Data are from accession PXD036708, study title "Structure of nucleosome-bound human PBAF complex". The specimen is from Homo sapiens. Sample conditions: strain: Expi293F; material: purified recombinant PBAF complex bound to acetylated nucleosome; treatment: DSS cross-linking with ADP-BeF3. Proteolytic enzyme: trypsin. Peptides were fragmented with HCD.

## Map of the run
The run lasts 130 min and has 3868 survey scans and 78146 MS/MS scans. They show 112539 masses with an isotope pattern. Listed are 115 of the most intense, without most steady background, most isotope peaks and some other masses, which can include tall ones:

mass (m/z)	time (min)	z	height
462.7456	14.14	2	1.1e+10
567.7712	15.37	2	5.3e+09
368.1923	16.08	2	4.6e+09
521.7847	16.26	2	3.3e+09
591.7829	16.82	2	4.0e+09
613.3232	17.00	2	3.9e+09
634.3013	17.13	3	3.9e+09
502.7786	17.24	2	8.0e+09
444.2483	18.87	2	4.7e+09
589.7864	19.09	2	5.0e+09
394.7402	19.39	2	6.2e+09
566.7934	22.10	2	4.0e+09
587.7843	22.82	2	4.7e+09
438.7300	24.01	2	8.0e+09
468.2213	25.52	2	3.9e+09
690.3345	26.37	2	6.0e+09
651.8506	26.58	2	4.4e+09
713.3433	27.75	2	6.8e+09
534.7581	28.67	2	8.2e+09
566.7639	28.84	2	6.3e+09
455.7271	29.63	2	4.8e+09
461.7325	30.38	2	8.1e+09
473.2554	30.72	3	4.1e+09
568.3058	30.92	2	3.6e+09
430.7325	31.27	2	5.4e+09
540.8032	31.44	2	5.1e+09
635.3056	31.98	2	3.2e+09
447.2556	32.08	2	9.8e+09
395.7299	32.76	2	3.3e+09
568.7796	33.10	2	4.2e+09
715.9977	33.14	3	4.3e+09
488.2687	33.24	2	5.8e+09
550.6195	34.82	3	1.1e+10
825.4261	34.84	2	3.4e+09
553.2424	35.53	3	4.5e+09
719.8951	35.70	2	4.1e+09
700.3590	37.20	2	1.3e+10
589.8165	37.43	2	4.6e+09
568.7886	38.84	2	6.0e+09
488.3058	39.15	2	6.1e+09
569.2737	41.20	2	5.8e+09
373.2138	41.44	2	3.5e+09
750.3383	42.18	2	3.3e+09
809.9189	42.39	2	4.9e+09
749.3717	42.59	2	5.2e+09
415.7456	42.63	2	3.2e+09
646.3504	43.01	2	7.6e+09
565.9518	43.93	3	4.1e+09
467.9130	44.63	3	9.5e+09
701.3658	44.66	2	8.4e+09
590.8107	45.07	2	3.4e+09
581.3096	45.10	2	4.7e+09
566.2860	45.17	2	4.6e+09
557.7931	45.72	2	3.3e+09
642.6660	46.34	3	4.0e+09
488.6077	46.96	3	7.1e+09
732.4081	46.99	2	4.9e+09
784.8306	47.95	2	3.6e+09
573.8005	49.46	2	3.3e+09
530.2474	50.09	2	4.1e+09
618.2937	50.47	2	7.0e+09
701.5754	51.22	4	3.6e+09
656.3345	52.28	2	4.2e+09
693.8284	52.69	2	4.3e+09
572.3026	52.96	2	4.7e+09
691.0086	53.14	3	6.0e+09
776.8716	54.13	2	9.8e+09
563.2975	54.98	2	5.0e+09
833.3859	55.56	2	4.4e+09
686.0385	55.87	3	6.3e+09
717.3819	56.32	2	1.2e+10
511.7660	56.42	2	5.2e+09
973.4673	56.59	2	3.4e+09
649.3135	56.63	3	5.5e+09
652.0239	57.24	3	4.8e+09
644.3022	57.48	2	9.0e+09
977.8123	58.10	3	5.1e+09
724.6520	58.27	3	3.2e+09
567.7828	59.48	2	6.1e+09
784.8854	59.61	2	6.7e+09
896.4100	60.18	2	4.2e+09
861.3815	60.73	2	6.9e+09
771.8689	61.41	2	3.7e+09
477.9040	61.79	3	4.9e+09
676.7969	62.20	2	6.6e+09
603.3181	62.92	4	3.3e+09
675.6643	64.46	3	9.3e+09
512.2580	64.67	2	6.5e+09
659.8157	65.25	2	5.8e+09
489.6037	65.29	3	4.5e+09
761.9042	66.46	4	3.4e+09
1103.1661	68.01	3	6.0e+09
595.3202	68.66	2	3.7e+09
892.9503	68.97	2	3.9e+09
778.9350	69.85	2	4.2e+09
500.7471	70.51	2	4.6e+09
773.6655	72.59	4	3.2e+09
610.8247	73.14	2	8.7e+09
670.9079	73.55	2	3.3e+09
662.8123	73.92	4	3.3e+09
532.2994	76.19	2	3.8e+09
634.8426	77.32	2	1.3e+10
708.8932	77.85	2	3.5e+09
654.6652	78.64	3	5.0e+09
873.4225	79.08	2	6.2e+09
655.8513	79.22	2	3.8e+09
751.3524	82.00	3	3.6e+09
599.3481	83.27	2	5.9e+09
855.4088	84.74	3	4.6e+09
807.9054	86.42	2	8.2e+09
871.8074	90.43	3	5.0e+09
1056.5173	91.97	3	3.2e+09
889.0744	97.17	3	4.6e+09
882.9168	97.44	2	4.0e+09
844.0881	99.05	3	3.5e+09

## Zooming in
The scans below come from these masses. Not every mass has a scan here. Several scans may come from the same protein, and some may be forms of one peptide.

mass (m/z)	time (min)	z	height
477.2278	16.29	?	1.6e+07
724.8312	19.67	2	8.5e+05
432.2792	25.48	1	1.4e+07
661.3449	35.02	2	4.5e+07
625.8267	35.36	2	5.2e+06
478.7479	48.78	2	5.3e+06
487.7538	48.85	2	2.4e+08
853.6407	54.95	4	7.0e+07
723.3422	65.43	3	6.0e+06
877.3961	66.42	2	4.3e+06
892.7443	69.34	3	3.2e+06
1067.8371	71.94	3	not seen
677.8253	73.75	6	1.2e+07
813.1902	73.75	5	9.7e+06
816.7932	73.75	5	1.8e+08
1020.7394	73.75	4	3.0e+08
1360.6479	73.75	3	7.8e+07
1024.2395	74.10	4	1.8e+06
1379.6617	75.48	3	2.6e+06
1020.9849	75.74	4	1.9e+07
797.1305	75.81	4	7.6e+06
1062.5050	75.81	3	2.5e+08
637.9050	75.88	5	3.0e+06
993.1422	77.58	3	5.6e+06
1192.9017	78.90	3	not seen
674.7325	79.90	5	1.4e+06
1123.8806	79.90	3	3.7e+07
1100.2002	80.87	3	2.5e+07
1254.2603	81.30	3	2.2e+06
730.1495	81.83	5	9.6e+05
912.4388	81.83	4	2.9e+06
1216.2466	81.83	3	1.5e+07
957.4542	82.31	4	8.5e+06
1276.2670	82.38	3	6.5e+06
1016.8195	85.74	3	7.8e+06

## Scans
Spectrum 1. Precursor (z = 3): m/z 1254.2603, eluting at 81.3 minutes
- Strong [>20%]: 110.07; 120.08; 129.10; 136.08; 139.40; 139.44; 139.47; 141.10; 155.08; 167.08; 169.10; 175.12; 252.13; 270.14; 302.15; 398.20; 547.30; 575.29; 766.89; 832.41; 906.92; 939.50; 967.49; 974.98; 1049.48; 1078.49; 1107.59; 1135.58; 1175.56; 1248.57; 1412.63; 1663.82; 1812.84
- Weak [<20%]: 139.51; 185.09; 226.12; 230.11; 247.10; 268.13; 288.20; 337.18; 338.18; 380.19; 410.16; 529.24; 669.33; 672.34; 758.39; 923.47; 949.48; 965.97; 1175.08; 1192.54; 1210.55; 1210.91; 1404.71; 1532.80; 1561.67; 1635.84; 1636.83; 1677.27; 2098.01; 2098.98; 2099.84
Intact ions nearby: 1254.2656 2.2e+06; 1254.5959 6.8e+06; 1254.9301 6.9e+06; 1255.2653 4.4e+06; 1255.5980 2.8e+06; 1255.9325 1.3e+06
Marked peaks: 247.10 = y2 +NN; 410.16 = y3 +Y; 1078.49 = y9; 1192.54 = y10 +N; 1412.63 = y12 +GY; 1812.84 = y16; 906.92 = y16^2+; 1049.48 = y19^2+ +PST; 575.29 = b5; 672.34 = b6 +P; 967.49 = b9 +PPT; 1135.58 = b11 +PA; 766.89 = b15^2+; 1663.82 = b16 +M; 832.41 = b16^2+; 974.98 = b19^2+ +PST; 1175.08 = b23^2+; 949.48 = b9-H2O; 965.97 = b19-H2O^2+; 547.30 = a5; 939.50 = a9; 1107.59 = a11; 141.10 = AP-CO internal; 155.08 = PG internal; 167.08 = PS-H2O internal; 169.10 = AP internal; 185.09 = PS internal; 230.11 = TQ internal; 252.13 = TPA-H2O internal; 270.14 = TPA internal; 302.15 = PGF internal; 337.18 = PAPA internal; 338.18 = SHL internal; 398.20 = PATQ internal; 529.24 = PATQM internal; 669.33 = PYSHLA internal; 110.07 = H immonium; 120.08 = F immonium; 136.08 = Y immonium
Best candidate: RPSYAPPPTPAPATQMPSTPGFVGYNPYSHLAYNN
Probability: 90%
Close rivals: none

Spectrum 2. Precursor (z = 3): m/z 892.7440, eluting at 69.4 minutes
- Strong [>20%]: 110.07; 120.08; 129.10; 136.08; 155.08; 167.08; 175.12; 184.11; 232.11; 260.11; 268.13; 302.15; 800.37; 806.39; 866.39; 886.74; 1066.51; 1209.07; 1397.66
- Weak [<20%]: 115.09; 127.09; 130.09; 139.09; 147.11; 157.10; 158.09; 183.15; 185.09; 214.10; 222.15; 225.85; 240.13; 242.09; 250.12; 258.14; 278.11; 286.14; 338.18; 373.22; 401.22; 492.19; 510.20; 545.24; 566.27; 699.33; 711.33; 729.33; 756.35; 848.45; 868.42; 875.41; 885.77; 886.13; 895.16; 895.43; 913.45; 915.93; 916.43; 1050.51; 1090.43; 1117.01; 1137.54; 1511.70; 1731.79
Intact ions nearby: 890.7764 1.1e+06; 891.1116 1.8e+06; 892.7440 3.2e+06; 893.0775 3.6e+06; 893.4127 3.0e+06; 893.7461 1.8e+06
Marked peaks: 175.12 = y1 +R; 338.18 = y2 +Y; 566.27 = y4 +NN; 729.33 = y5 +Y; 800.37 = y6 +A; 913.45 = y7 +L; 1050.51 = y8 +H; 1137.54 = y9 +S; 1397.66 = y11 +PY; 699.33 = y11^2+; 1511.70 = y12 +N; 756.35 = y12^2+; 1731.79 = y14 +GY; 866.39 = y14^2+; 915.93 = y15^2+ +V; 1066.51 = y18^2+ +PGF; 1117.01 = y19^2+ +T; 1209.07 = y21^2+ +PS; 260.11 = b2 +QM; 545.24 = b5 +PST; 158.09 = y1-NH3; 242.09 = b2-H2O; 232.11 = a2; 886.74 = precursor-H2O^3+; 127.09 = PG-CO internal; 129.10 = VG-CO internal; 155.08 = PG internal; 157.10 = VG internal; 167.08 = PS-H2O internal; 185.09 = PS internal; 250.12 = YN-CO internal; 268.13 = PST-H2O internal; 278.11 = YN internal; 286.14 = PST internal; 302.15 = PGF internal; 401.22 = PGFV internal; 110.07 = H immonium; 120.08 = F immonium; 136.08 = Y immonium; 916.43 = y15^2+ isotope
Best candidate: QMPSTPGFVGYNPYSHLAYNNYR
Probability: 99%
Close rivals: none

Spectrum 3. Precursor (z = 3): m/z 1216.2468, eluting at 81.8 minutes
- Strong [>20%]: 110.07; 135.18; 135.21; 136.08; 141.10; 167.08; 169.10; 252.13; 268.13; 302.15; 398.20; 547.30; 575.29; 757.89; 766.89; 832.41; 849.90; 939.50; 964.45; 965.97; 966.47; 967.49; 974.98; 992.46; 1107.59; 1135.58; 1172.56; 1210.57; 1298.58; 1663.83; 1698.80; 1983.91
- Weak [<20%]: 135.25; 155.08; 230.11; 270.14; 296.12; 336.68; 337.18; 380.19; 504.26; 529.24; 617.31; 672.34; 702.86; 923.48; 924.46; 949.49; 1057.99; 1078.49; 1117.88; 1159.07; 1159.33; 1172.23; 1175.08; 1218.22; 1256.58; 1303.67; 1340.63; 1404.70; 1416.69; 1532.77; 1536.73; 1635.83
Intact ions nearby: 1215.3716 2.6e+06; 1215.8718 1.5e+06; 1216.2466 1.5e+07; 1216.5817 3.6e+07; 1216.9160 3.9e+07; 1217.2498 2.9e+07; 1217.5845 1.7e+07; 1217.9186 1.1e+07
Relative to scan 1, this peptide measures about 114.04 Da lighter. The peaks in common include that scan's b6, b9, b11, b15^2+, b16, b16^2+, b19^2+ and b23^2+. Moved by the same mass: scan 1's y3 to 296.12 (y2 here), y9 to 964.45 (y8 here), y10 to 1078.49 (y9 here), y12 to 1298.58 (y11 here), y16 to 1698.80 (y15 here).
Marked peaks: 296.12 = y2 +YN; 617.31 = y5 +HLA; 964.45 = y8 +PYS; 1078.49 = y9 +N; 1298.58 = y11 +GY; 1698.80 = y15; 849.90 = y15^2+; 1983.91 = y18 +PST; 992.46 = y18^2+; 1057.99 = y19^2+ +M; 1256.58 = y23^2+; 1340.63 = y25^2+ +PA; 1536.73 = y29^2+; 504.26 = b4; 575.29 = b5 +A; 672.34 = b6 +P; 336.68 = b6^2+; 967.49 = b9 +PPT; 1135.58 = b11 +PA; 1303.67 = b13 +PA; 702.86 = b14^2+ +T; 1532.77 = b15 +Q; 766.89 = b15^2+; 1663.83 = b16 +M; 832.41 = b16^2+; 924.46 = b18^2+ +PS; 974.98 = b19^2+ +T; 1175.08 = b23^2+; 949.49 = b9-H2O; 757.89 = b15-H2O^2+; 965.97 = b19-H2O^2+; 966.47 = b19-NH3^2+; 547.30 = a5; 939.50 = a9; 1107.59 = a11; 1635.83 = a16; 1210.57 = precursor-NH3^3+; 141.10 = AP-CO internal; 155.08 = PG internal; 169.10 = AP internal; 230.11 = TQ internal; 252.13 = TPA-H2O internal; 270.14 = TPA internal; 302.15 = PGF internal; 337.18 = PAPA internal; 398.20 = PATQ internal; 529.24 = PATQM internal; 110.07 = H immonium; 136.08 = Y immonium
Best candidate: RPSYAPPPTPAPATQMPSTPGFVGYNPYSHLAYN
Probability: 90%
Close rivals: none

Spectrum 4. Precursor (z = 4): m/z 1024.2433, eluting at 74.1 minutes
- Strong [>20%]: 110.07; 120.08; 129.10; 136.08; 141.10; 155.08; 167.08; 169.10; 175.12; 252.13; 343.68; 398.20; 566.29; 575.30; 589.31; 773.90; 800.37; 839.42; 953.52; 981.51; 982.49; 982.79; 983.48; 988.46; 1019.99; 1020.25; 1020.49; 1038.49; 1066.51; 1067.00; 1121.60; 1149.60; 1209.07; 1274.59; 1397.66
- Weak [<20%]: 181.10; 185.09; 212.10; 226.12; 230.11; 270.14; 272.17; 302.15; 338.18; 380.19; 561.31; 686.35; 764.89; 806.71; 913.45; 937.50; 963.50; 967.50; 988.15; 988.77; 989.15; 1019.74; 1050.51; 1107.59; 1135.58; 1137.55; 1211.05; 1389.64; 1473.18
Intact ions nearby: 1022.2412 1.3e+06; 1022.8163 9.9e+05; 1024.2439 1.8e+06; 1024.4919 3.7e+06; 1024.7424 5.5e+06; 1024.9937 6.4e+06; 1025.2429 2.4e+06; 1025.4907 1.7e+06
Marked peaks: 175.12 = y1 +R; 338.18 = y2 +Y; 800.37 = y6; 913.45 = y7 +L; 1050.51 = y8 +H; 1137.55 = y9 +S; 1397.66 = y11 +PY; 1066.51 = y18^2+; 1209.07 = y21^2+ +PST; 1274.59 = y22^2+ +M; 1473.18 = y26^2+; 1038.49 = y28^3+ +PA; 589.31 = b5; 686.35 = b6 +P; 343.68 = b6^2+; 981.51 = b9 +PPT; 1149.60 = b11 +PA; 575.30 = b11^2+; 773.90 = b15^2+; 839.42 = b16^2+ +M; 963.50 = b9-H2O; 566.29 = b11-H2O^2+; 764.89 = b15-H2O^2+; 561.31 = a5; 953.52 = a9; 1121.60 = a11; 1019.74 = precursor-H2O^4+; 1019.99 = precursor-NH3^4+; 141.10 = AP-CO internal; 155.08 = PG internal; 167.08 = PS-H2O internal; 169.10 = AP internal; 185.09 = PS internal; 212.10 = NP internal; 230.11 = TQ internal; 252.13 = TPA-H2O internal; 270.14 = TPA internal; 302.15 = PGF internal; 398.20 = PATQ internal; 110.07 = H immonium; 120.08 = F immonium; 136.08 = Y immonium; 1020.25 = precursor-NH3^4+ isotope; 1020.49 = precursor-NH3^4+ 2nd isotope
Best candidate: R(me)PSYAPPPTPAPATQMPSTPGFVGYNPYSHLAYNNYR
Probability: 35%
Close rivals: none

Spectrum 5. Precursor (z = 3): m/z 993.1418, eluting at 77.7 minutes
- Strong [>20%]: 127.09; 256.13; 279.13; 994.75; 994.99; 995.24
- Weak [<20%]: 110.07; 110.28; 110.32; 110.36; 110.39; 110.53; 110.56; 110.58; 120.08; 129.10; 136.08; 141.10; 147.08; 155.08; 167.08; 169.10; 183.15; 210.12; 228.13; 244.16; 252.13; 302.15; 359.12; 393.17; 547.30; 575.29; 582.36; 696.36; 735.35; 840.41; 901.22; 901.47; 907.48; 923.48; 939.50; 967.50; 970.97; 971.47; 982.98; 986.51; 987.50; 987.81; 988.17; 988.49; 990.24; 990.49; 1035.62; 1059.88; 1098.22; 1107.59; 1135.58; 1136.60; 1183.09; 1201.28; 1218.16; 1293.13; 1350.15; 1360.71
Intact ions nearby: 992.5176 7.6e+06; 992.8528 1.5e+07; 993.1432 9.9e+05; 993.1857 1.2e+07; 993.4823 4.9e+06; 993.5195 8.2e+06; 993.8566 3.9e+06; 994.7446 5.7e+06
Compared with scan 3, this peptide measures about 669.31 Da lighter. The peaks in common include that scan's b5, b9 and b11. Moved by the same mass, divided by the ion's charge: that scan's b23^2+ to 840.41 (b16^2+ here).
Marked peaks: 279.13 = y2 +PY; 393.17 = y3 +N; 575.29 = b5; 967.50 = b9; 1135.58 = b11 +PA; 840.41 = b16^2+; 982.98 = b19^2+ +PST; 1183.09 = b23^2+; 1293.13 = b25^2+ +GY; 1350.15 = b26^2+ +N; 547.30 = a5; 939.50 = a9; 1107.59 = a11; 120.08 = F immonium; 136.08 = Y immonium
Best candidate: RPSYAPPPTPAPATQM(ox)PSTPGFVGYNPY
Probability: 90%
Close rivals: none

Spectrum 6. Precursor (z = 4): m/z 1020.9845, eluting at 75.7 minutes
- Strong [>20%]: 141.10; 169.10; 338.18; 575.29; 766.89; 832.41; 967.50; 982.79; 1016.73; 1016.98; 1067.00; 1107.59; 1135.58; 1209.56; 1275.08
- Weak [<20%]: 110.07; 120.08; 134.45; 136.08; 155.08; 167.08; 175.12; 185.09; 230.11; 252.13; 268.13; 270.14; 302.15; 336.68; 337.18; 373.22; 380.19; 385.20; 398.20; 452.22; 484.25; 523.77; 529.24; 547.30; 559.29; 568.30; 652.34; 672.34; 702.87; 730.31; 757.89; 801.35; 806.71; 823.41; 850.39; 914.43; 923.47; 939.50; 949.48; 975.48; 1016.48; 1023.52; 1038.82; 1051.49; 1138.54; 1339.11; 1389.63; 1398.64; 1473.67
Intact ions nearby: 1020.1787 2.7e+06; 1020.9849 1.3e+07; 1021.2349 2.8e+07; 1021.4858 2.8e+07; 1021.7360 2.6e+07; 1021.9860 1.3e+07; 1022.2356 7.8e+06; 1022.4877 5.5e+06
Compared with scan 1, the neutral mass is about 320.15 Da heavier. The peaks in common include scan 1's b5, b6, b9, b11, b15^2+ and b16^2+. Moved by the same mass, divided by the ion's charge: that scan's y3 to 730.31 (y5 here), y9 to 1398.64 (y11 here), y16^2+ to 1067.00 (y18^2+ here), y19^2+ to 1209.56 (y21^2+ here).
Marked peaks: 175.12 = y1 +R; 338.18 = y2 +Y; 452.22 = y3 +N; 730.31 = y5 +YN(deam); 801.35 = y6 +A; 914.43 = y7 +L; 1051.49 = y8 +H; 1398.64 = y11 +PYS; 1067.00 = y18^2+; 1209.56 = y21^2+ +PST; 806.71 = y21^3+; 1275.08 = y22^2+ +M; 850.39 = y22^3+; 1339.11 = y23^2+ +Q; 1389.63 = y24^2+ +T; 1473.67 = y26^2+ +PA; 982.79 = y26^3+; 1038.82 = y28^3+ +PA; 575.29 = b5; 672.34 = b6 +P; 336.68 = b6^2+; 385.20 = b7^2+ +P; 967.50 = b9 +PT; 484.25 = b9^2+; 1135.58 = b11 +PA; 568.30 = b11^2+; 652.34 = b13^2+ +PA; 702.87 = b14^2+ +T; 766.89 = b15^2+ +Q; 832.41 = b16^2+ +M; 949.48 = b9-H2O; 523.77 = b10-H2O^2+; 559.29 = b11-H2O^2+; 757.89 = b15-H2O^2+; 823.41 = b16-H2O^2+; 547.30 = a5; 939.50 = a9; 1107.59 = a11; 1016.48 = precursor-H2O^4+; 1016.73 = precursor-NH3^4+; 141.10 = AP-CO internal; 155.08 = PG internal; 167.08 = PS-H2O internal; 169.10 = AP internal; 185.09 = PS internal; 230.11 = TQ internal; 252.13 = TPA-H2O internal; 270.14 = TPA internal; 302.15 = PGF internal; 398.20 = PATQ internal; 529.24 = PATQM internal; 110.07 = H immonium; 120.08 = F immonium; 136.08 = Y immonium; 1016.98 = precursor-NH3^4+ isotope
Best candidate: RPSYAPPPTPAPATQMPSTPGFVGYNPYSHLAYN(deam)NYR
Probability: 80%
Close rivals: RPSYAPPPTPAPATQMPSTPGFVGYNPYSHLAYNN(deam)YR (15%)
Same sequence; the site is what is uncertain.

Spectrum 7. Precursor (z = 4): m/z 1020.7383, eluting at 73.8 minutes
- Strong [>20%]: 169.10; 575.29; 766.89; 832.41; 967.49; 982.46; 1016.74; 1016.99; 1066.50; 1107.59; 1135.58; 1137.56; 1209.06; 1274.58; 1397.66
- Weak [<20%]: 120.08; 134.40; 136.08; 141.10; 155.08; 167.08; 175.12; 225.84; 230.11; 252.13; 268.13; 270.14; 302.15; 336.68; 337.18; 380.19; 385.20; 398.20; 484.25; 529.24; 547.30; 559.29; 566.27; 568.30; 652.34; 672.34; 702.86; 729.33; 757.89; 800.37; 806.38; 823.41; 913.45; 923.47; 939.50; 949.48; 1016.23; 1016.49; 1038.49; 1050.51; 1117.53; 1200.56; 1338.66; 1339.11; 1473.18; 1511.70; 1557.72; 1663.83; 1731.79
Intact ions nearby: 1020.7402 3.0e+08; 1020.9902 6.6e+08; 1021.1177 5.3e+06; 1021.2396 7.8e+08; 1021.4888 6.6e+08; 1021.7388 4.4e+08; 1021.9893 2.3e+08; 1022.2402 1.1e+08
Compared with scan 1, this peptide measures about 319.17 Da heavier. Recurring here: that scan's b5, b6, b9, b11, b15^2+, b16 and b16^2+. Shifted by that mass, divided by the ion's charge: that scan's y3 to 729.33 (y5 here), y9 to 1397.66 (y11 here), y10 to 1511.70 (y12 here), y12 to 1731.79 (y14 here), y16^2+ to 1066.50 (y18^2+ here).
Marked peaks: 175.12 = y1 +R; 729.33 = y5; 800.37 = y6 +A; 913.45 = y7 +L; 1050.51 = y8 +H; 1397.66 = y11 +PYS; 1511.70 = y12 +N; 1731.79 = y14 +GY; 1066.50 = y18^2+; 1209.06 = y21^2+ +PST; 806.38 = y21^3+; 1274.58 = y22^2+ +M; 1473.18 = y26^2+; 982.46 = y26^3+; 1038.49 = y28^3+ +PA; 575.29 = b5; 672.34 = b6 +P; 336.68 = b6^2+; 385.20 = b7^2+ +P; 967.49 = b9 +PT; 484.25 = b9^2+; 1135.58 = b11 +PA; 568.30 = b11^2+; 652.34 = b13^2+ +PA; 702.86 = b14^2+ +T; 766.89 = b15^2+ +Q; 1663.83 = b16 +M; 832.41 = b16^2+; 949.48 = b9-H2O; 559.29 = b11-H2O^2+; 757.89 = b15-H2O^2+; 823.41 = b16-H2O^2+; 547.30 = a5; 939.50 = a9; 1107.59 = a11; 1016.23 = precursor-H2O^4+; 1016.49 = precursor-NH3^4+; 141.10 = AP-CO internal; 155.08 = PG internal; 169.10 = AP internal; 230.11 = TQ internal; 252.13 = TPA-H2O internal; 270.14 = TPA internal; 302.15 = PGF internal; 398.20 = PATQ internal; 529.24 = PATQM internal; 120.08 = F immonium; 136.08 = Y immonium; 1016.74 = precursor-NH3^4+ isotope; 1016.99 = precursor-NH3^4+ 2nd isotope
Best candidate: RPSYAPPPTPAPATQMPSTPGFVGYNPYSHLAYNNYR
Probability: 98%
Close rivals: none

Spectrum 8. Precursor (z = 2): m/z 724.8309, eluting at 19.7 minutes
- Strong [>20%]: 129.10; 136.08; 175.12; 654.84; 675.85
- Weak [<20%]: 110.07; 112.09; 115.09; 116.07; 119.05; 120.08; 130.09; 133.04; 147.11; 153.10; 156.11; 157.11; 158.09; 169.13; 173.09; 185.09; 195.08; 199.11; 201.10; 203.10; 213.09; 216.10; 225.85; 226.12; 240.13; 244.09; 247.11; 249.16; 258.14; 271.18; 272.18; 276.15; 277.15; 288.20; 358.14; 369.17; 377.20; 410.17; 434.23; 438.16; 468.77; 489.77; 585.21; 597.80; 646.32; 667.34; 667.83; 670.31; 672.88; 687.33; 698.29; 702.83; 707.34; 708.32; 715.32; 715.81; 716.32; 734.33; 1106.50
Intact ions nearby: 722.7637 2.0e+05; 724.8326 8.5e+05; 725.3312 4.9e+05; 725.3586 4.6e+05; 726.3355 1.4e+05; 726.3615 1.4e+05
Marked peaks: 147.11 = y1 +K; 276.15 = y2 +E; 377.20 = y3 +T; 734.33 = y6 +PME; 715.32 = b6; 129.10 = y1-H2O; 130.09 = y1-NH3; 258.14 = y2-H2O; 226.12 = b2-H2O; 585.21 = b5-NH3; 698.29 = b6-NH3; 687.33 = a6; 716.32 = precursor-NH3^2+
Best candidate: KDDENIPMETEK
Probability: 90%
Close rivals: none

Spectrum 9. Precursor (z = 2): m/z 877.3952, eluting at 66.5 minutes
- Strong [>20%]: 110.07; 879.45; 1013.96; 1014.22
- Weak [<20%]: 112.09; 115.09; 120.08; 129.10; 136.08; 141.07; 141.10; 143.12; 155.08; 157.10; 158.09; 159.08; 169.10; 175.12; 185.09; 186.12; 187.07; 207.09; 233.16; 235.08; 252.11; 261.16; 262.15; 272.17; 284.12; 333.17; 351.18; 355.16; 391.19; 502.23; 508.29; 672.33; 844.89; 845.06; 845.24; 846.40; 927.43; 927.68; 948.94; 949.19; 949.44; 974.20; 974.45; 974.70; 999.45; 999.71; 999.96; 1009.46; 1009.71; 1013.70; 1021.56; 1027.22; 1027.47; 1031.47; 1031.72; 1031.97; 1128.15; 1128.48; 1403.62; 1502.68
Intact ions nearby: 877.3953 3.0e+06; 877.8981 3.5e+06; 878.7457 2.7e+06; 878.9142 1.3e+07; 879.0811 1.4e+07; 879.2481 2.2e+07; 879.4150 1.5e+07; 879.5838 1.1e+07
Marked peaks: 175.12 = y1 +R; 262.15 = y2 +S; 508.29 = y4 +VF; 1128.48 = y9; 1403.62 = y11 +FQ; 1502.68 = y12 +V; 252.11 = b2 +HN; 351.18 = b3 +V; 158.09 = y1-NH3; 235.08 = b2-NH3; 333.17 = b3-H2O; 110.07 = H immonium; 112.09 = R-NH3 immonium; 120.08 = F immonium
Best candidate: HNVFQNDEFDVFSR
Probability: 90%
Close rivals: none

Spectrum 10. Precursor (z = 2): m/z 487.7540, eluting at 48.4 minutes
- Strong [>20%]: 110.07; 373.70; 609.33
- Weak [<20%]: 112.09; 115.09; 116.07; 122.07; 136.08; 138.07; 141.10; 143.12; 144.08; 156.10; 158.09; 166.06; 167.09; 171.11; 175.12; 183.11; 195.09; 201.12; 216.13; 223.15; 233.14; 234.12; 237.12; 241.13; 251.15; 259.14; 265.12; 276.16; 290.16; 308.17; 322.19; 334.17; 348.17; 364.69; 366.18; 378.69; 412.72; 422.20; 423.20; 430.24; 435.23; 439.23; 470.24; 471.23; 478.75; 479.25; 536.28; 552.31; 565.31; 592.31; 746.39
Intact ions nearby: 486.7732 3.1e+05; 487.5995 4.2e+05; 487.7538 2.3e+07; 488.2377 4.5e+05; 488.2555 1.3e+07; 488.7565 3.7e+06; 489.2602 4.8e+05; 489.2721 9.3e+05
Marked peaks: no ion series assigned
Best candidate: no reliable match

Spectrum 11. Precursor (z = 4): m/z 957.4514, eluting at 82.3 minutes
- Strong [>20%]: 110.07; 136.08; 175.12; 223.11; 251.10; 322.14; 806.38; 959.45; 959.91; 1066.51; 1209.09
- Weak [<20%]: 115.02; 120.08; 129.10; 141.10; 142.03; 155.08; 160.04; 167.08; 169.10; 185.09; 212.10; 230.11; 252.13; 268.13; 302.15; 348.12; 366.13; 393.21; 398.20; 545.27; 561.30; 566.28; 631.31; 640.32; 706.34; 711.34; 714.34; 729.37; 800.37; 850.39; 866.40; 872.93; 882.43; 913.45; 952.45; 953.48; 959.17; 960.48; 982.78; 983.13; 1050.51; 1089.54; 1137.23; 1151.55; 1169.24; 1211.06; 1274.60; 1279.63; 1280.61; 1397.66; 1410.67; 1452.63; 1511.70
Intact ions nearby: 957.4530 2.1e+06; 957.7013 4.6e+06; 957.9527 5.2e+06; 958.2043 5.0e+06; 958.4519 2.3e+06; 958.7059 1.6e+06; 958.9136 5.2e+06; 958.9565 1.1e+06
Compared with scan 7, the neutral mass is about 253.15 Da lighter. Recurring here: scan 7's y1, y6, y7, y11, y12, y18^2+, y21^3+ and y22^2+. Moved by the same mass: scan 7's b5 to 322.14 (b3 here), b9 to 714.34 (b7 here), b11 to 882.43 (b9 here), b16 to 1410.67 (b14 here).
Marked peaks: 175.12 = y1 +R; 800.37 = y6; 913.45 = y7 +L; 1397.66 = y11; 1511.70 = y12 +N; 866.40 = y14^2+ +GY; 1066.51 = y18^2+; 711.34 = y18^3+; 806.38 = y21^3+ +PST; 1274.60 = y22^2+ +M; 1169.24 = y32^3+; 251.10 = b2 +SY; 322.14 = b3 +A; 714.34 = b7; 882.43 = b9 +PA; 1050.51 = b11 +PA; 1279.63 = b13 +TQ; 1410.67 = b14 +M; 1151.55 = y20-H2O^2+; 223.11 = a2; 141.10 = AP-CO internal; 155.08 = PG internal; 167.08 = PS-H2O internal; 169.10 = AP internal; 185.09 = PS internal; 212.10 = NP internal; 230.11 = TQ internal; 302.15 = PGF internal; 393.21 = PPPT internal; 398.20 = PATQ internal; 561.30 = PPPTPA internal; 110.07 = H immonium; 120.08 = F immonium; 136.08 = Y immonium
Best candidate: SYAPPPTPAPATQMPSTPGFVGYNPYSHLAYNNYR
Probability: 90%
Close rivals: none

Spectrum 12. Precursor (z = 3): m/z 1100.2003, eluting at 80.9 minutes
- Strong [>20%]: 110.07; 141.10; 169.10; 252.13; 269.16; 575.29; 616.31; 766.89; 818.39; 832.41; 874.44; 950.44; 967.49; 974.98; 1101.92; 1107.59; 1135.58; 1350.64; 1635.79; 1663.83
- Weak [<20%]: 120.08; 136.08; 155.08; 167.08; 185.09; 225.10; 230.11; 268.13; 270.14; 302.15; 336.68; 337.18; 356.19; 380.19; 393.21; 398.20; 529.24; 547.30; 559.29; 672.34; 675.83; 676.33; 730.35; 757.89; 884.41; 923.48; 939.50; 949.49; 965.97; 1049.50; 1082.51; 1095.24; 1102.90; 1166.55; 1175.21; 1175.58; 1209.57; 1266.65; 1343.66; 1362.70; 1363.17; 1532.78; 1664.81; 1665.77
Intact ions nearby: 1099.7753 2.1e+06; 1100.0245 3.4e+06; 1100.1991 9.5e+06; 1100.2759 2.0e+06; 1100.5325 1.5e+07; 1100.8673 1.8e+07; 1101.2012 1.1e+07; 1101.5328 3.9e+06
Against scan 3, this peptide measures about 348.14 Da lighter. The peaks in common include that scan's b6^2+, b9, b11, b15, b15^2+, b16, b16^2+ and b19^2+. Shifted by that mass: that scan's y5 to 269.16 (y2 here), y8 to 616.31 (y5 here), y9 to 730.35 (y6 here), y11 to 950.44 (y8 here), y15 to 1350.64 (y12 here).
Marked peaks: 269.16 = y2 +HL; 356.19 = y3 +S; 616.31 = y5 +PY; 730.35 = y6 +N; 950.44 = y8 +GY; 1049.50 = y9 +V; 1350.64 = y12 +PGF; 675.83 = y12^2+; 1635.79 = y15 +PST; 818.39 = y15^2+; 1082.51 = y20^2+; 1166.55 = y22^2+ +PA; 575.29 = b5; 672.34 = b6 +P; 336.68 = b6^2+; 967.49 = b9 +PPT; 1135.58 = b11 +PA; 1532.78 = b15; 766.89 = b15^2+; 1663.83 = b16 +M; 832.41 = b16^2+; 974.98 = b19^2+ +PST; 949.49 = b9-H2O; 559.29 = b11-H2O^2+; 757.89 = b15-H2O^2+; 965.97 = b19-H2O^2+; 547.30 = a5; 939.50 = a9; 1107.59 = a11; 141.10 = AP-CO internal; 155.08 = PG internal; 167.08 = PS-H2O internal; 169.10 = AP internal; 185.09 = PS internal; 225.10 = SH internal; 230.11 = TQ internal; 302.15 = PGF internal; 337.18 = PAPA internal; 393.21 = PPPT internal; 398.20 = PATQ internal; 529.24 = PATQM internal; 110.07 = H immonium; 120.08 = F immonium; 136.08 = Y immonium; 676.33 = y12^2+ isotope
Best candidate: RPSYAPPPTPAPATQMPSTPGFVGYNPYSHL
Probability: 90%
Close rivals: none

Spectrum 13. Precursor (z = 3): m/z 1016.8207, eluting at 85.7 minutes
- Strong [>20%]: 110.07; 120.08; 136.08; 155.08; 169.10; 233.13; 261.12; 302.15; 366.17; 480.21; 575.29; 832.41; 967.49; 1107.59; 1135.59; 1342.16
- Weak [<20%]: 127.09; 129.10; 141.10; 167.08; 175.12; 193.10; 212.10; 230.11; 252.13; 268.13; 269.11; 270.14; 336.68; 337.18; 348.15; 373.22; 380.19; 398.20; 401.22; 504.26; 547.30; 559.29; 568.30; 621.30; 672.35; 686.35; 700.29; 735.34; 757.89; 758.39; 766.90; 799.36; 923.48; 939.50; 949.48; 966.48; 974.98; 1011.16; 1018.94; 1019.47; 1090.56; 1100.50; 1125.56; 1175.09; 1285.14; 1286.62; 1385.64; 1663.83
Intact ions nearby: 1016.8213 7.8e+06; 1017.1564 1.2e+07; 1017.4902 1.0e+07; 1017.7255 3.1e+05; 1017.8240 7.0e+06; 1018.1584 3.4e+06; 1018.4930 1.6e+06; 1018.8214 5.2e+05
Relative to scan 12, the neutral mass is about 250.14 Da lighter. Recurring here: scan 12's b6, b6^2+, b9, b11, b15^2+, b16, b16^2+ and b19^2+. Moved by the same mass: that scan's y5 to 366.17 (y3 here), y6 to 480.21 (y4 here), y8 to 700.29 (y6 here), y9 to 799.36 (y7 here), y12 to 1100.50 (y10 here).
Marked peaks: 269.11 = y2 +YS; 366.17 = y3 +P; 480.21 = y4 +N; 700.29 = y6 +GY; 799.36 = y7 +V; 1100.50 = y10 +PGF; 1385.64 = y13 +PST; 504.26 = b4; 575.29 = b5 +A; 672.35 = b6 +P; 336.68 = b6^2+; 967.49 = b9 +PPT; 1135.59 = b11 +PA; 568.30 = b11^2+; 766.90 = b15^2+; 1663.83 = b16 +M; 832.41 = b16^2+; 974.98 = b19^2+ +PST; 1125.56 = b22^2+ +PGF; 1175.09 = b23^2+ +V; 1285.14 = b25^2+ +GY; 1342.16 = b26^2+ +N; 348.15 = y3-H2O; 949.48 = b9-H2O; 559.29 = b11-H2O^2+; 757.89 = b15-H2O^2+; 966.48 = b19-NH3^2+; 547.30 = a5; 939.50 = a9; 1107.59 = a11; 1011.16 = precursor-NH3^3+; 127.09 = PG-CO internal; 141.10 = AP-CO internal; 155.08 = PG internal; 169.10 = AP internal; 212.10 = NP internal; 230.11 = TQ internal; 233.13 = PY-CO internal; 252.13 = TPA-H2O internal; 261.12 = PY internal; 270.14 = TPA internal; 302.15 = PGF internal; 337.18 = PAPA internal; 398.20 = PATQ internal; 401.22 = PGFV internal; 621.30 = PGFVGY internal; 120.08 = F immonium; 136.08 = Y immonium; 758.39 = b15-H2O^2+ isotope
Best candidate: RPSYAPPPTPAPATQMPSTPGFVGYNPYS
Probability: 90%
Close rivals: none

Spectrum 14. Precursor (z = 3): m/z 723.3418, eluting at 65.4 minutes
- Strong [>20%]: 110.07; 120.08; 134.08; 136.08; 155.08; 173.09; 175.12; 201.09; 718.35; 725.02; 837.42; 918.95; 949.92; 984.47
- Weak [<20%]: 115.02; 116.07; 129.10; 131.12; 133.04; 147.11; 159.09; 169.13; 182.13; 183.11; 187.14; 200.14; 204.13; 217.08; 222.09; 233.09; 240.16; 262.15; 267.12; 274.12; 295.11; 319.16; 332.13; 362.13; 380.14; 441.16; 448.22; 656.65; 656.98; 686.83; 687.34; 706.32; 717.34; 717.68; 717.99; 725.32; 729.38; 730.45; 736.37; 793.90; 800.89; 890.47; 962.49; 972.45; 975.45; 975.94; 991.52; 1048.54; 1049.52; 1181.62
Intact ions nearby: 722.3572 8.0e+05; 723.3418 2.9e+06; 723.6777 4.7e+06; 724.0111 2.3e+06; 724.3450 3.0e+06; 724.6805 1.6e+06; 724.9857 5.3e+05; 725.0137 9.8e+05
Marked peaks: 175.12 = y1 +R; 962.49 = y9; 686.83 = y12^2+ +WSH; 800.89 = y14^2+ +DI; 729.38 = y7-H2O; 183.11 = a2; 717.34 = precursor-H2O^3+; 717.68 = precursor-NH3^3+; 110.07 = H immonium; 159.09 = W immonium; 687.34 = y12^2+ isotope
Best candidate: (pyro)-QVDELDIWSHTNDTIGSVR
Probability: 60%
Close rivals: none

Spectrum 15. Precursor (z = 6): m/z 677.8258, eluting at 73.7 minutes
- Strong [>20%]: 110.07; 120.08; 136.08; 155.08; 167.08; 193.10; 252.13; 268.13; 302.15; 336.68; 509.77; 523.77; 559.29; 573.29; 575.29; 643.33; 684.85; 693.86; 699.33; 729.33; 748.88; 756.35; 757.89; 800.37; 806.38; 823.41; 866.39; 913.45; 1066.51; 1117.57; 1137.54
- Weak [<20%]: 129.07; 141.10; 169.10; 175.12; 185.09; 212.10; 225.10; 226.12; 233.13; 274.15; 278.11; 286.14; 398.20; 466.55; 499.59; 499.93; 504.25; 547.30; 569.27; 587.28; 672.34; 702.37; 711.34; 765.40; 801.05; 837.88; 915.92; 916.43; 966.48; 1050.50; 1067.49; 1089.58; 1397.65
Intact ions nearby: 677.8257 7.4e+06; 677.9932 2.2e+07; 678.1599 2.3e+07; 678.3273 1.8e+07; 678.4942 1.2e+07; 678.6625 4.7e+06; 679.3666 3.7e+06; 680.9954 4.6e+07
Against scan 7, this peptide measures about 18.01 Da lighter. The peaks in common include scan 7's y1, y5, y6, y7, y8, y11, y18^2+ and y21^3+. Shifted by that mass, divided by the ion's charge: scan 7's b11 to 1117.57, b11^2+ to 559.29, b13^2+ to 643.33, b14^2+ to 693.86, b15^2+ to 757.89.
Marked peaks: 175.12 = y1 +R; 729.33 = y5; 800.37 = y6 +A; 913.45 = y7 +L; 1050.50 = y8 +H; 1137.54 = y9 +S; 569.27 = y9^2+; 1397.65 = y11 +PY; 699.33 = y11^2+; 466.55 = y11^3+; 756.35 = y12^2+ +N; 837.88 = y13^2+ +Y; 866.39 = y14^2+ +G; 915.92 = y15^2+ +V; 1066.51 = y18^2+ +PGF; 711.34 = y18^3+; 806.38 = y21^3+ +PST; 504.25 = b4; 575.29 = b5 +A; 672.34 = b6 +P; 336.68 = b6^2+; 523.77 = b10^2+; 1117.57 = b11 +A; 559.29 = b11^2+; 643.33 = b13^2+ +PA; 693.86 = b14^2+ +T; 757.89 = b15^2+ +Q; 823.41 = b16^2+ +M; 684.85 = b14-H2O^2+; 748.88 = b15-H2O^2+; 547.30 = a5; 1089.58 = a11; 141.10 = AP-CO internal; 155.08 = PG internal; 167.08 = PS-H2O internal; 169.10 = AP internal; 185.09 = PS internal; 212.10 = NP internal; 225.10 = SH internal; 252.13 = T(-h2o)PA internal; 268.13 = PST-H2O internal; 278.11 = YN internal; 286.14 = PST internal; 302.15 = PGF internal; 398.20 = PATQ internal; 587.28 = PSTPGF internal; 110.07 = H immonium; 120.08 = F immonium; 136.08 = Y immonium; 916.43 = y15^2+ isotope
Best candidate: RPSYAPPPT(-h2o)PAPATQMPSTPGFVGYNPYSHLAYNNYR
Probability: 85%
Close rivals: none

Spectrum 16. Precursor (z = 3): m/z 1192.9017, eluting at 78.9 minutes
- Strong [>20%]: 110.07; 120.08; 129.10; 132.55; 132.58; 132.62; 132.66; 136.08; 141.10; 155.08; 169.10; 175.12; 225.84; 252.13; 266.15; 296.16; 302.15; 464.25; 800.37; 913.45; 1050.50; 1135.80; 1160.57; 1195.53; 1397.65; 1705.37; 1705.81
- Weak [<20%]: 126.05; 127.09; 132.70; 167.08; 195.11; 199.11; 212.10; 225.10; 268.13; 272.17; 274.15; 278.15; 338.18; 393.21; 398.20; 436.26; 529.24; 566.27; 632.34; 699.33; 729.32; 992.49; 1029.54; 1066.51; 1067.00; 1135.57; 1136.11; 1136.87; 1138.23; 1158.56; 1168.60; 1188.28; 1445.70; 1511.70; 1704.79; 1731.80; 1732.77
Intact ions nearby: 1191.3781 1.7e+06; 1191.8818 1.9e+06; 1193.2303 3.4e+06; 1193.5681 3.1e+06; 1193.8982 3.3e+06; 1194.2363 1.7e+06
Relative to scan 11, this peptide measures about 250.09 Da lighter. The peaks in common include scan 11's y1, y6, y7, y11, y12 and y18^2+. Moved by the same mass: scan 11's b7 to 464.25 (b5 here), b9 to 632.34 (b7 here), b13 to 1029.54 (b11 here), b14 to 1160.57 (b12 here).
Marked peaks: 175.12 = y1 +R; 338.18 = y2 +Y; 566.27 = y4 +NN; 729.32 = y5 +Y; 800.37 = y6 +A; 913.45 = y7 +L; 1050.50 = y8 +H; 1397.65 = y11 +PYS; 699.33 = y11^2+; 1511.70 = y12 +N; 1731.80 = y14 +GY; 1066.51 = y18^2+; 1704.79 = y31^2+; 1136.87 = y31^3+; 169.10 = b2 +AP; 266.15 = b3 +P; 464.25 = b5 +PT; 632.34 = b7 +PA; 1029.54 = b11; 1160.57 = b12 +M; 1445.70 = b15 +PST; 141.10 = a2; 436.26 = a5; 127.09 = PG-CO internal; 155.08 = PG internal; 195.11 = PP internal; 199.11 = PT internal; 212.10 = NP internal; 225.10 = SH internal; 278.15 = PPT-H2O internal; 296.16 = PPT internal; 302.15 = PGF internal; 393.21 = PPPT internal; 398.20 = PATQ internal; 529.24 = PATQM internal; 110.07 = H immonium; 120.08 = F immonium; 136.08 = Y immonium
Best candidate: APPPTPAPATQMPSTPGFVGYNPYSHLAYNNYR
Probability: 99%
Close rivals: none

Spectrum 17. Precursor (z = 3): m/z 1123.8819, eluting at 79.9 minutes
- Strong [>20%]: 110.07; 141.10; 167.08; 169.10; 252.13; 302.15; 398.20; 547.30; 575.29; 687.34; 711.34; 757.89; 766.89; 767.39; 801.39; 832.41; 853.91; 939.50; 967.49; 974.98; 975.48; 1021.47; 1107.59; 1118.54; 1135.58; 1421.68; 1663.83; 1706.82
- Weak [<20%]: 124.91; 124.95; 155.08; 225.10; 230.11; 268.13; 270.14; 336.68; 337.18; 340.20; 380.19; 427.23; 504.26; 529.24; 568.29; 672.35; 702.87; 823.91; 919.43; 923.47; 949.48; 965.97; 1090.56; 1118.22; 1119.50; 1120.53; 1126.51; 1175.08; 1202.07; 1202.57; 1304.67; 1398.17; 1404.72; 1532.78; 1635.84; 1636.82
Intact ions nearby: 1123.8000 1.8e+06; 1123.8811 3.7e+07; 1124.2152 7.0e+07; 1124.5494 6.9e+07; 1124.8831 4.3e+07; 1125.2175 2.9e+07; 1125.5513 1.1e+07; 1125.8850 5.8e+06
Relative to scan 12, the neutral mass is about 71.04 Da heavier. Shared peaks include scan 12's b6^2+, b9, b11, b15, b15^2+, b16, b16^2+ and b19^2+. Shifted by that mass: scan 12's y2 to 340.20 (y3 here), y3 to 427.23 (y4 here), y5 to 687.34 (y6 here), y6 to 801.39 (y7 here), y8 to 1021.47 (y9 here).
Marked peaks: 340.20 = y3 +HLA; 427.23 = y4 +S; 687.34 = y6 +PY; 801.39 = y7 +N; 1021.47 = y9 +GY; 1120.53 = y10 +V; 1421.68 = y13 +PGF; 711.34 = y13^2+; 1706.82 = y16 +PST; 853.91 = y16^2+; 919.43 = y17^2+ +M; 1202.07 = y23^2+; 1398.17 = y27^2+; 504.26 = b4; 575.29 = b5 +A; 672.35 = b6 +P; 336.68 = b6^2+; 967.49 = b9 +PPT; 1135.58 = b11 +PA; 568.29 = b11^2+; 1404.72 = b14 +PAT; 702.87 = b14^2+; 1532.78 = b15 +Q; 766.89 = b15^2+; 1663.83 = b16 +M; 832.41 = b16^2+; 974.98 = b19^2+ +PST; 1175.08 = b23^2+; 949.48 = b9-H2O; 757.89 = b15-H2O^2+; 823.91 = b16-NH3^2+; 965.97 = b19-H2O^2+; 547.30 = a5; 939.50 = a9; 1107.59 = a11; 141.10 = AP-CO internal; 155.08 = PG internal; 169.10 = AP internal; 225.10 = SH internal; 230.11 = TQ internal; 252.13 = TPA-H2O internal; 270.14 = TPA internal; 302.15 = PGF internal; 398.20 = PATQ internal; 529.24 = PATQM internal; 110.07 = H immonium; 767.39 = b15^2+ isotope; 975.48 = b19^2+ isotope; 1202.57 = y23^2+ isotope
Best candidate: RPSYAPPPTPAPATQMPSTPGFVGYNPYSHLA
Probability: 90%
Close rivals: none

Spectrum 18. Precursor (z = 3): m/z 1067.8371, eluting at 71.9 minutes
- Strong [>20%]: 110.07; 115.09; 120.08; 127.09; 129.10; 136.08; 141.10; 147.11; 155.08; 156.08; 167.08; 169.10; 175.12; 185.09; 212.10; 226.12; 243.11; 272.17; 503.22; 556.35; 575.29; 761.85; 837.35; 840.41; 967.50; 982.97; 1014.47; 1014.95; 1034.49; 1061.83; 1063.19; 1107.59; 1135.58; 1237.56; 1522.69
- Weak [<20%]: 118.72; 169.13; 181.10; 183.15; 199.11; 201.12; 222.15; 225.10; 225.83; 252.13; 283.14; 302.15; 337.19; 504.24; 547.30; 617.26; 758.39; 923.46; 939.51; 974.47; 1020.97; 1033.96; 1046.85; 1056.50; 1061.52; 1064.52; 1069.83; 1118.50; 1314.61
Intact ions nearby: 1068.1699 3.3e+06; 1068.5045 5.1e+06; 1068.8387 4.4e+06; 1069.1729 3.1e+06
Against scan 5, the neutral mass is about 224.09 Da heavier. Shared peaks include that scan's b5, b9, b11, b16^2+ and b19^2+. Shifted by that mass: scan 5's y2 to 503.22 (y4 here), y3 to 617.26 (y5 here).
Marked peaks: 156.08 = y1 +H; 243.11 = y2 +S; 503.22 = y4 +PY; 617.26 = y5 +N; 837.35 = y7 +GY; 1237.56 = y11; 1522.69 = y14 +PST; 761.85 = y14^2+; 1033.96 = y19^2+; 575.29 = b5; 967.50 = b9; 1135.58 = b11 +PA; 840.41 = b16^2+; 982.97 = b19^2+ +PST; 225.10 = y2-H2O; 758.39 = b15-NH3^2+; 974.47 = b19-NH3^2+; 939.51 = a9; 1107.59 = a11; 1061.83 = precursor-H2O^3+; 127.09 = PG-CO internal; 141.10 = AP-CO internal; 155.08 = PG internal; 167.08 = PS-H2O internal; 169.10 = AP internal; 181.10 = PT-H2O internal; 185.09 = PS internal; 199.11 = PT internal; 212.10 = NP internal; 302.15 = PGF internal; 337.19 = PAPA internal; 110.07 = H immonium; 120.08 = F immonium; 136.08 = Y immonium
Best candidate: RPSYAPPPTPAPATQM(ox)PSTPGFVGYNPYSH
Probability: 90%
Close rivals: none

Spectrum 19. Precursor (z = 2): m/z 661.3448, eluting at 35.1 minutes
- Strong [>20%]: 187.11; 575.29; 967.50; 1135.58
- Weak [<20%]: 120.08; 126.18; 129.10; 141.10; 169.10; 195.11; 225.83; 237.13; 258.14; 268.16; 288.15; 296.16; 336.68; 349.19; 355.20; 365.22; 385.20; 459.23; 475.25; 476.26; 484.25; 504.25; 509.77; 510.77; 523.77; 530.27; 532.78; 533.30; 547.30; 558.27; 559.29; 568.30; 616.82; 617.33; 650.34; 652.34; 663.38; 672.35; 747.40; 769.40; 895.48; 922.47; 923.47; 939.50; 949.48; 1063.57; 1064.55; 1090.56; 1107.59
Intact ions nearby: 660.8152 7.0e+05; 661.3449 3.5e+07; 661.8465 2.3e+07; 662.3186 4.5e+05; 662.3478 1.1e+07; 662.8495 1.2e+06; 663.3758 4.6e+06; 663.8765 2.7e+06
Compared with scan 13, this peptide measures about 1726.77 Da lighter. Shared peaks include that scan's b4, b5, b6, b6^2+, b9, b11 and b11^2+.
Marked peaks: 187.11 = y2 +PA; 258.14 = y3 +A; 355.20 = y4 +P; 650.34 = y7 +PPT; 747.40 = y8 +P; 504.25 = b4; 575.29 = b5 +A; 672.35 = b6 +P; 336.68 = b6^2+; 769.40 = b7 +P; 385.20 = b7^2+; 967.50 = b9 +PT; 484.25 = b9^2+; 1064.55 = b10 +P; 532.78 = b10^2+; 1135.58 = b11 +A; 568.30 = b11^2+; 616.82 = b12^2+ +P; 169.10 = y2-H2O; 237.13 = b2-NH3; 558.27 = b5-NH3; 949.48 = b9-H2O; 475.25 = b9-H2O^2+; 523.77 = b10-H2O^2+; 559.29 = b11-H2O^2+; 476.26 = a4; 547.30 = a5; 939.50 = a9; 1107.59 = a11; 652.34 = precursor-H2O^2+; 195.11 = PP internal; 296.16 = PPT internal; 617.33 = b12^2+ isotope
Best candidate: RPSYAPPPTPAPA
Probability: 99%
Close rivals: none

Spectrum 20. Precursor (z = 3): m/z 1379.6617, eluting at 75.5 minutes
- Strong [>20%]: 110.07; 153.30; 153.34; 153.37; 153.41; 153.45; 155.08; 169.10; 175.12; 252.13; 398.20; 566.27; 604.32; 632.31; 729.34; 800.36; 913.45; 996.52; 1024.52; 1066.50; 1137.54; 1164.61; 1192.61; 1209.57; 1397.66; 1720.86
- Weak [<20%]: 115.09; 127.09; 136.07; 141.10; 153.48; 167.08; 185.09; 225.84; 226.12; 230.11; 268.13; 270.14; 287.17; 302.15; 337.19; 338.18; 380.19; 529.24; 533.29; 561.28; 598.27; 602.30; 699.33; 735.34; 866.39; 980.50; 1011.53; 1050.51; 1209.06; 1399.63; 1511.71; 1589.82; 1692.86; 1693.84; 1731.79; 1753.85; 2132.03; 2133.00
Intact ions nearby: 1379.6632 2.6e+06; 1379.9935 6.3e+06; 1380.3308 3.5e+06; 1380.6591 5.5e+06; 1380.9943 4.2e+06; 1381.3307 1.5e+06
Against scan 7, this peptide measures about 57.04 Da heavier. The peaks in common include that scan's y6, y7, y8, y11, y12, y14, y18^2+ and y21^2+. Shifted by that mass: that scan's b9 to 1024.52, b11 to 1192.61, b16 to 1720.86.
Marked peaks: 175.12 = y1 +R; 338.18 = y2 +Y; 566.27 = y4 +NN; 729.34 = y5 +Y; 800.36 = y6 +A; 913.45 = y7 +L; 1050.51 = y8 +H; 1137.54 = y9 +S; 1397.66 = y11 +PY; 699.33 = y11^2+; 1511.71 = y12 +N; 1731.79 = y14 +GY; 866.39 = y14^2+; 2132.03 = y18; 1066.50 = y18^2+; 1209.06 = y21^2+ +PST; 561.28 = b4; 632.31 = b5 +A; 1024.52 = b9; 1192.61 = b11 +PA; 1589.82 = b15; 1720.86 = b16 +M; 604.32 = a5; 996.52 = a9; 1164.61 = a11; 1692.86 = a16; 127.09 = PG-CO internal; 141.10 = AP-CO internal; 155.08 = PG internal; 167.08 = PS-H2O internal; 169.10 = AP internal; 185.09 = PS internal; 230.11 = TQ internal; 252.13 = TPA-H2O internal; 270.14 = TPA internal; 302.15 = PGF internal; 337.19 = PAPA internal; 398.20 = PATQ internal; 529.24 = PATQM internal; 110.07 = H immonium; 136.07 = Y immonium; 1209.57 = y21^2+ isotope
Best candidate: (cam)-RPSYAPPPTPAPATQMPSTPGFVGYNPYSHLAYNNYR
Probability: 55%
Close rivals: none

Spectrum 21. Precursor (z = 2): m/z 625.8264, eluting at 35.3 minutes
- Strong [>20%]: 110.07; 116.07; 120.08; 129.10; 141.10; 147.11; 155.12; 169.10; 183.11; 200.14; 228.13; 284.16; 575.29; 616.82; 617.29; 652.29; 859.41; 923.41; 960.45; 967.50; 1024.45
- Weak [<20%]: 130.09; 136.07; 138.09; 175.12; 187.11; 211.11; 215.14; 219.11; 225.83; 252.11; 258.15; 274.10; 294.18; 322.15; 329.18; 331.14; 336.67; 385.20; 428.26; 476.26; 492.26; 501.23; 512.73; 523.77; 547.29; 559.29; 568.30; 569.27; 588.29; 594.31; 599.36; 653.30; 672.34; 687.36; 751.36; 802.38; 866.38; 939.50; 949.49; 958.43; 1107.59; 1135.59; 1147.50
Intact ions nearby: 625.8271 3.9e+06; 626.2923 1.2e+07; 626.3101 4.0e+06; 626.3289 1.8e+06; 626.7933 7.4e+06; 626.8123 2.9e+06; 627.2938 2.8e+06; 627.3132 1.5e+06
Relative to scan 19, this peptide measures about 71.04 Da lighter. The peaks in common include scan 19's b5, b6, b6^2+, b9, b11 and b11^2+. Moved by the same mass: that scan's y2 to 116.07 (y1 here), y3 to 187.11 (y2 here), y4 to 284.16 (y3 here).
Marked peaks: 116.07 = y1 +P; 187.11 = y2 +A; 284.16 = y3 +P; 385.20 = y4 +T; 575.29 = b5; 672.34 = b6 +P; 336.67 = b6^2+; 967.50 = b9 +PPT; 1135.59 = b11 +PA; 568.30 = b11^2+; 169.10 = y2-H2O; 949.49 = b9-H2O; 523.77 = b10-H2O^2+; 559.29 = b11-H2O^2+; 547.29 = a5; 939.50 = a9; 1107.59 = a11; 616.82 = precursor-H2O^2+; 136.07 = Y immonium
Best candidate: RPSYAPPPTPAP
Probability: 99%
Close rivals: none

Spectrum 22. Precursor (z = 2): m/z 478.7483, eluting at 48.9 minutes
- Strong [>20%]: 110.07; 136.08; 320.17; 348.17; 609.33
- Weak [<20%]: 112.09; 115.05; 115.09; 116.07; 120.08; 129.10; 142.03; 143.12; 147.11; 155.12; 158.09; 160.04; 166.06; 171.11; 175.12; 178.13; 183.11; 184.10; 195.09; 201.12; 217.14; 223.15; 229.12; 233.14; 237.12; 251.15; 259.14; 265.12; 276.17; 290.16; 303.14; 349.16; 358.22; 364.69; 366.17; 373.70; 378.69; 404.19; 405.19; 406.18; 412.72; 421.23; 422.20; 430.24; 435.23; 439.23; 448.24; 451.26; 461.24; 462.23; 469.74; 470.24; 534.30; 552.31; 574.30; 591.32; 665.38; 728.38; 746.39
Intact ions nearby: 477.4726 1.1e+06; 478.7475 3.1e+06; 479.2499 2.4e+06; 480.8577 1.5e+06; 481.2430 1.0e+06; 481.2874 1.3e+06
Marked peaks: 175.12 = y1 +R; 405.19 = y3 +T(-h2o)M(ox); 378.69 = y6^2+ +HTL; 201.12 = b2 +VT; 439.23 = b4 +HT; 552.31 = b5 +L; 158.09 = y1-NH3; 183.11 = b2-H2O; 320.17 = b3-H2O; 534.30 = b5-H2O; 469.74 = precursor-H2O^2+; 470.24 = precursor-NH3^2+; 435.23 = HTLT(-h2o) internal; 110.07 = H immonium; 112.09 = R-NH3 immonium
Best candidate: VTHTLT(-h2o)M(ox)R
Probability: 90%
Close rivals: none

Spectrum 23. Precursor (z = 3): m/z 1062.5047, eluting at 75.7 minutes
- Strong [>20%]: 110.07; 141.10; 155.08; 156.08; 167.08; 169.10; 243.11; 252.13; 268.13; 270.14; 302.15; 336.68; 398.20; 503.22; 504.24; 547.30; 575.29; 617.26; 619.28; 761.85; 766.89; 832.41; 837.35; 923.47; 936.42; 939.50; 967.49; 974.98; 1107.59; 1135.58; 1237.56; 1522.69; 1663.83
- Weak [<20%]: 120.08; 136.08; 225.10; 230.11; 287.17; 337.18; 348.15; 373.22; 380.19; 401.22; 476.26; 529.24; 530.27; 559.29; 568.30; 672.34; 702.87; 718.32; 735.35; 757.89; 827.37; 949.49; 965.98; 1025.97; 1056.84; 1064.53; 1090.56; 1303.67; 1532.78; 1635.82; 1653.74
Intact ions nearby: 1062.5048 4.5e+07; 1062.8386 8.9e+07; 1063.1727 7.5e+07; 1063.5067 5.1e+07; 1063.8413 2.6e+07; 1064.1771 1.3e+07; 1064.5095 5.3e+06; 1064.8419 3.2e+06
Compared with scan 18, this peptide measures about 16.00 Da lighter. The peaks in common include that scan's y1, y2, y4, y5, y7, y11, y14 and y14^2+. Moved by the same mass, divided by the ion's charge: scan 18's b16^2+ to 832.41, b19^2+ to 974.98, y19^2+ to 1025.97.
Marked peaks: 156.08 = y1 +H; 243.11 = y2 +S; 503.22 = y4 +PY; 617.26 = y5 +N; 837.35 = y7 +GY; 936.42 = y8 +V; 1237.56 = y11 +PGF; 619.28 = y11^2+; 1522.69 = y14 +PST; 761.85 = y14^2+; 1653.74 = y15 +M; 827.37 = y15^2+; 1025.97 = y19^2+; 575.29 = b5; 672.34 = b6 +P; 336.68 = b6^2+; 967.49 = b9 +PPT; 1135.58 = b11 +PA; 568.30 = b11^2+; 1303.67 = b13 +PA; 702.87 = b14^2+ +T; 1532.78 = b15 +Q; 766.89 = b15^2+; 1663.83 = b16 +M; 832.41 = b16^2+; 974.98 = b19^2+ +PST; 225.10 = y2-H2O; 949.49 = b9-H2O; 559.29 = b11-H2O^2+; 757.89 = b15-H2O^2+; 965.98 = b19-H2O^2+; 547.30 = a5; 939.50 = a9; 1107.59 = a11; 1635.82 = a16; 1056.84 = precursor-NH3^3+; 141.10 = AP-CO internal; 155.08 = PG internal; 169.10 = AP internal; 230.11 = TQ internal; 252.13 = TPA-H2O internal; 270.14 = TPA internal; 302.15 = PGF internal; 348.15 = PSY internal; 398.20 = PATQ internal; 401.22 = PGFV internal; 529.24 = PATQM internal; 110.07 = H immonium; 120.08 = F immonium; 136.08 = Y immonium
Best candidate: RPSYAPPPTPAPATQMPSTPGFVGYNPYSH
Probability: 99%
Close rivals: none

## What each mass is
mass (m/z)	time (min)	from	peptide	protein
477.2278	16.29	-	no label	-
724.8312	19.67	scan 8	KDDENIPMETEK	a variant or close relative of SMARCE1
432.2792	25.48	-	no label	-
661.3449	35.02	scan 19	RPSYAPPPTPAPA	SMARCE1
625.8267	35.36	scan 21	RPSYAPPPTPAP	SMARCE1
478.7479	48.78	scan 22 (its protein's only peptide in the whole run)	VTHTLT(-h2o)M(ox)R	PPEF2 (rests on one peptide)
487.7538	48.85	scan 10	no label	-
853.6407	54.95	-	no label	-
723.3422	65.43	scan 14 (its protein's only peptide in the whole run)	(pyro)-QVDELDIWSHTNDTIGSVR (uncertain)	USP9Y, if the peptide is right (rests on one peptide)
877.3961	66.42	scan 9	HNVFQNDEFDVFSR	ASCC2
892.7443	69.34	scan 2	QMPSTPGFVGYNPYSHLAYNNYR	SMARCE1
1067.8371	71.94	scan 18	RPSYAPPPTPAPATQM(ox)PSTPGFVGYNPYSH	SMARCE1
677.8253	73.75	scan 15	RPSYAPPPT(-h2o)PAPATQMPSTPGFVGYNPYSHLAYNNYR	SMARCE1
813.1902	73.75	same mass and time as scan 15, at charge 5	RPSYAPPPT(-h2o)PAPATQMPSTPGFVGYNPYSHLAYNNYR	SMARCE1
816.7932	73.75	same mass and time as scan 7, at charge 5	RPSYAPPPTPAPATQMPSTPGFVGYNPYSHLAYNNYR	SMARCE1
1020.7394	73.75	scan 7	RPSYAPPPTPAPATQMPSTPGFVGYNPYSHLAYNNYR	SMARCE1
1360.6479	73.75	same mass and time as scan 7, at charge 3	RPSYAPPPTPAPATQMPSTPGFVGYNPYSHLAYNNYR	SMARCE1
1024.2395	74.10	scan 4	R(me)PSYAPPPTPAPATQMPSTPGFVGYNPYSHLAYNNYR (only a guess)	SMARCE1, if the peptide is right
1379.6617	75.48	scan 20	(cam)-RPSYAPPPTPAPATQMPSTPGFVGYNPYSHLAYNNYR (uncertain)	SMARCE1, if the peptide is right
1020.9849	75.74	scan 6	RPSYAPPPTPAPATQMPSTPGFVGYNPYSHLAYN(deam)NYR (site uncertain)	SMARCE1
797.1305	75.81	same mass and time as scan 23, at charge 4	RPSYAPPPTPAPATQMPSTPGFVGYNPYSH	SMARCE1
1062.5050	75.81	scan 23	RPSYAPPPTPAPATQMPSTPGFVGYNPYSH	SMARCE1
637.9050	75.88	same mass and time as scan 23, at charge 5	RPSYAPPPTPAPATQMPSTPGFVGYNPYSH	SMARCE1
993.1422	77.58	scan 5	RPSYAPPPTPAPATQM(ox)PSTPGFVGYNPY	SMARCE1
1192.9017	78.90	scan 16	APPPTPAPATQMPSTPGFVGYNPYSHLAYNNYR	SMARCE1
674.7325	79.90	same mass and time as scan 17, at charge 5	RPSYAPPPTPAPATQMPSTPGFVGYNPYSHLA	SMARCE1
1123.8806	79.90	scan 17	RPSYAPPPTPAPATQMPSTPGFVGYNPYSHLA	SMARCE1
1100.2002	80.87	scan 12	RPSYAPPPTPAPATQMPSTPGFVGYNPYSHL	SMARCE1
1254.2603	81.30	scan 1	RPSYAPPPTPAPATQMPSTPGFVGYNPYSHLAYNN	SMARCE1
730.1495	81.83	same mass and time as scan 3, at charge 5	RPSYAPPPTPAPATQMPSTPGFVGYNPYSHLAYN	SMARCE1
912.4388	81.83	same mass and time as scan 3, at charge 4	RPSYAPPPTPAPATQMPSTPGFVGYNPYSHLAYN	SMARCE1
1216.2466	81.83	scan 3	RPSYAPPPTPAPATQMPSTPGFVGYNPYSHLAYN	SMARCE1
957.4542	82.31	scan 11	SYAPPPTPAPATQMPSTPGFVGYNPYSHLAYNNYR	SMARCE1
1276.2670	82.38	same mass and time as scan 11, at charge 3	SYAPPPTPAPATQMPSTPGFVGYNPYSHLAYNNYR	SMARCE1
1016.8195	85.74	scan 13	RPSYAPPPTPAPATQMPSTPGFVGYNPYS	SMARCE1

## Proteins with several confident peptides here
- Scans 1, 2, 3, 5, 6, 7, 8, 11, 12, 13, 15, 16, 17, 18, 19, 21 and 23: 14 peptides of SWI/SNF-related matrix-associated actin-dependent regulator of chromatin subfamily E member 1 (SMARCE1, Q969G3) or of its close relatives. Scans 4 and 20 may belong here too.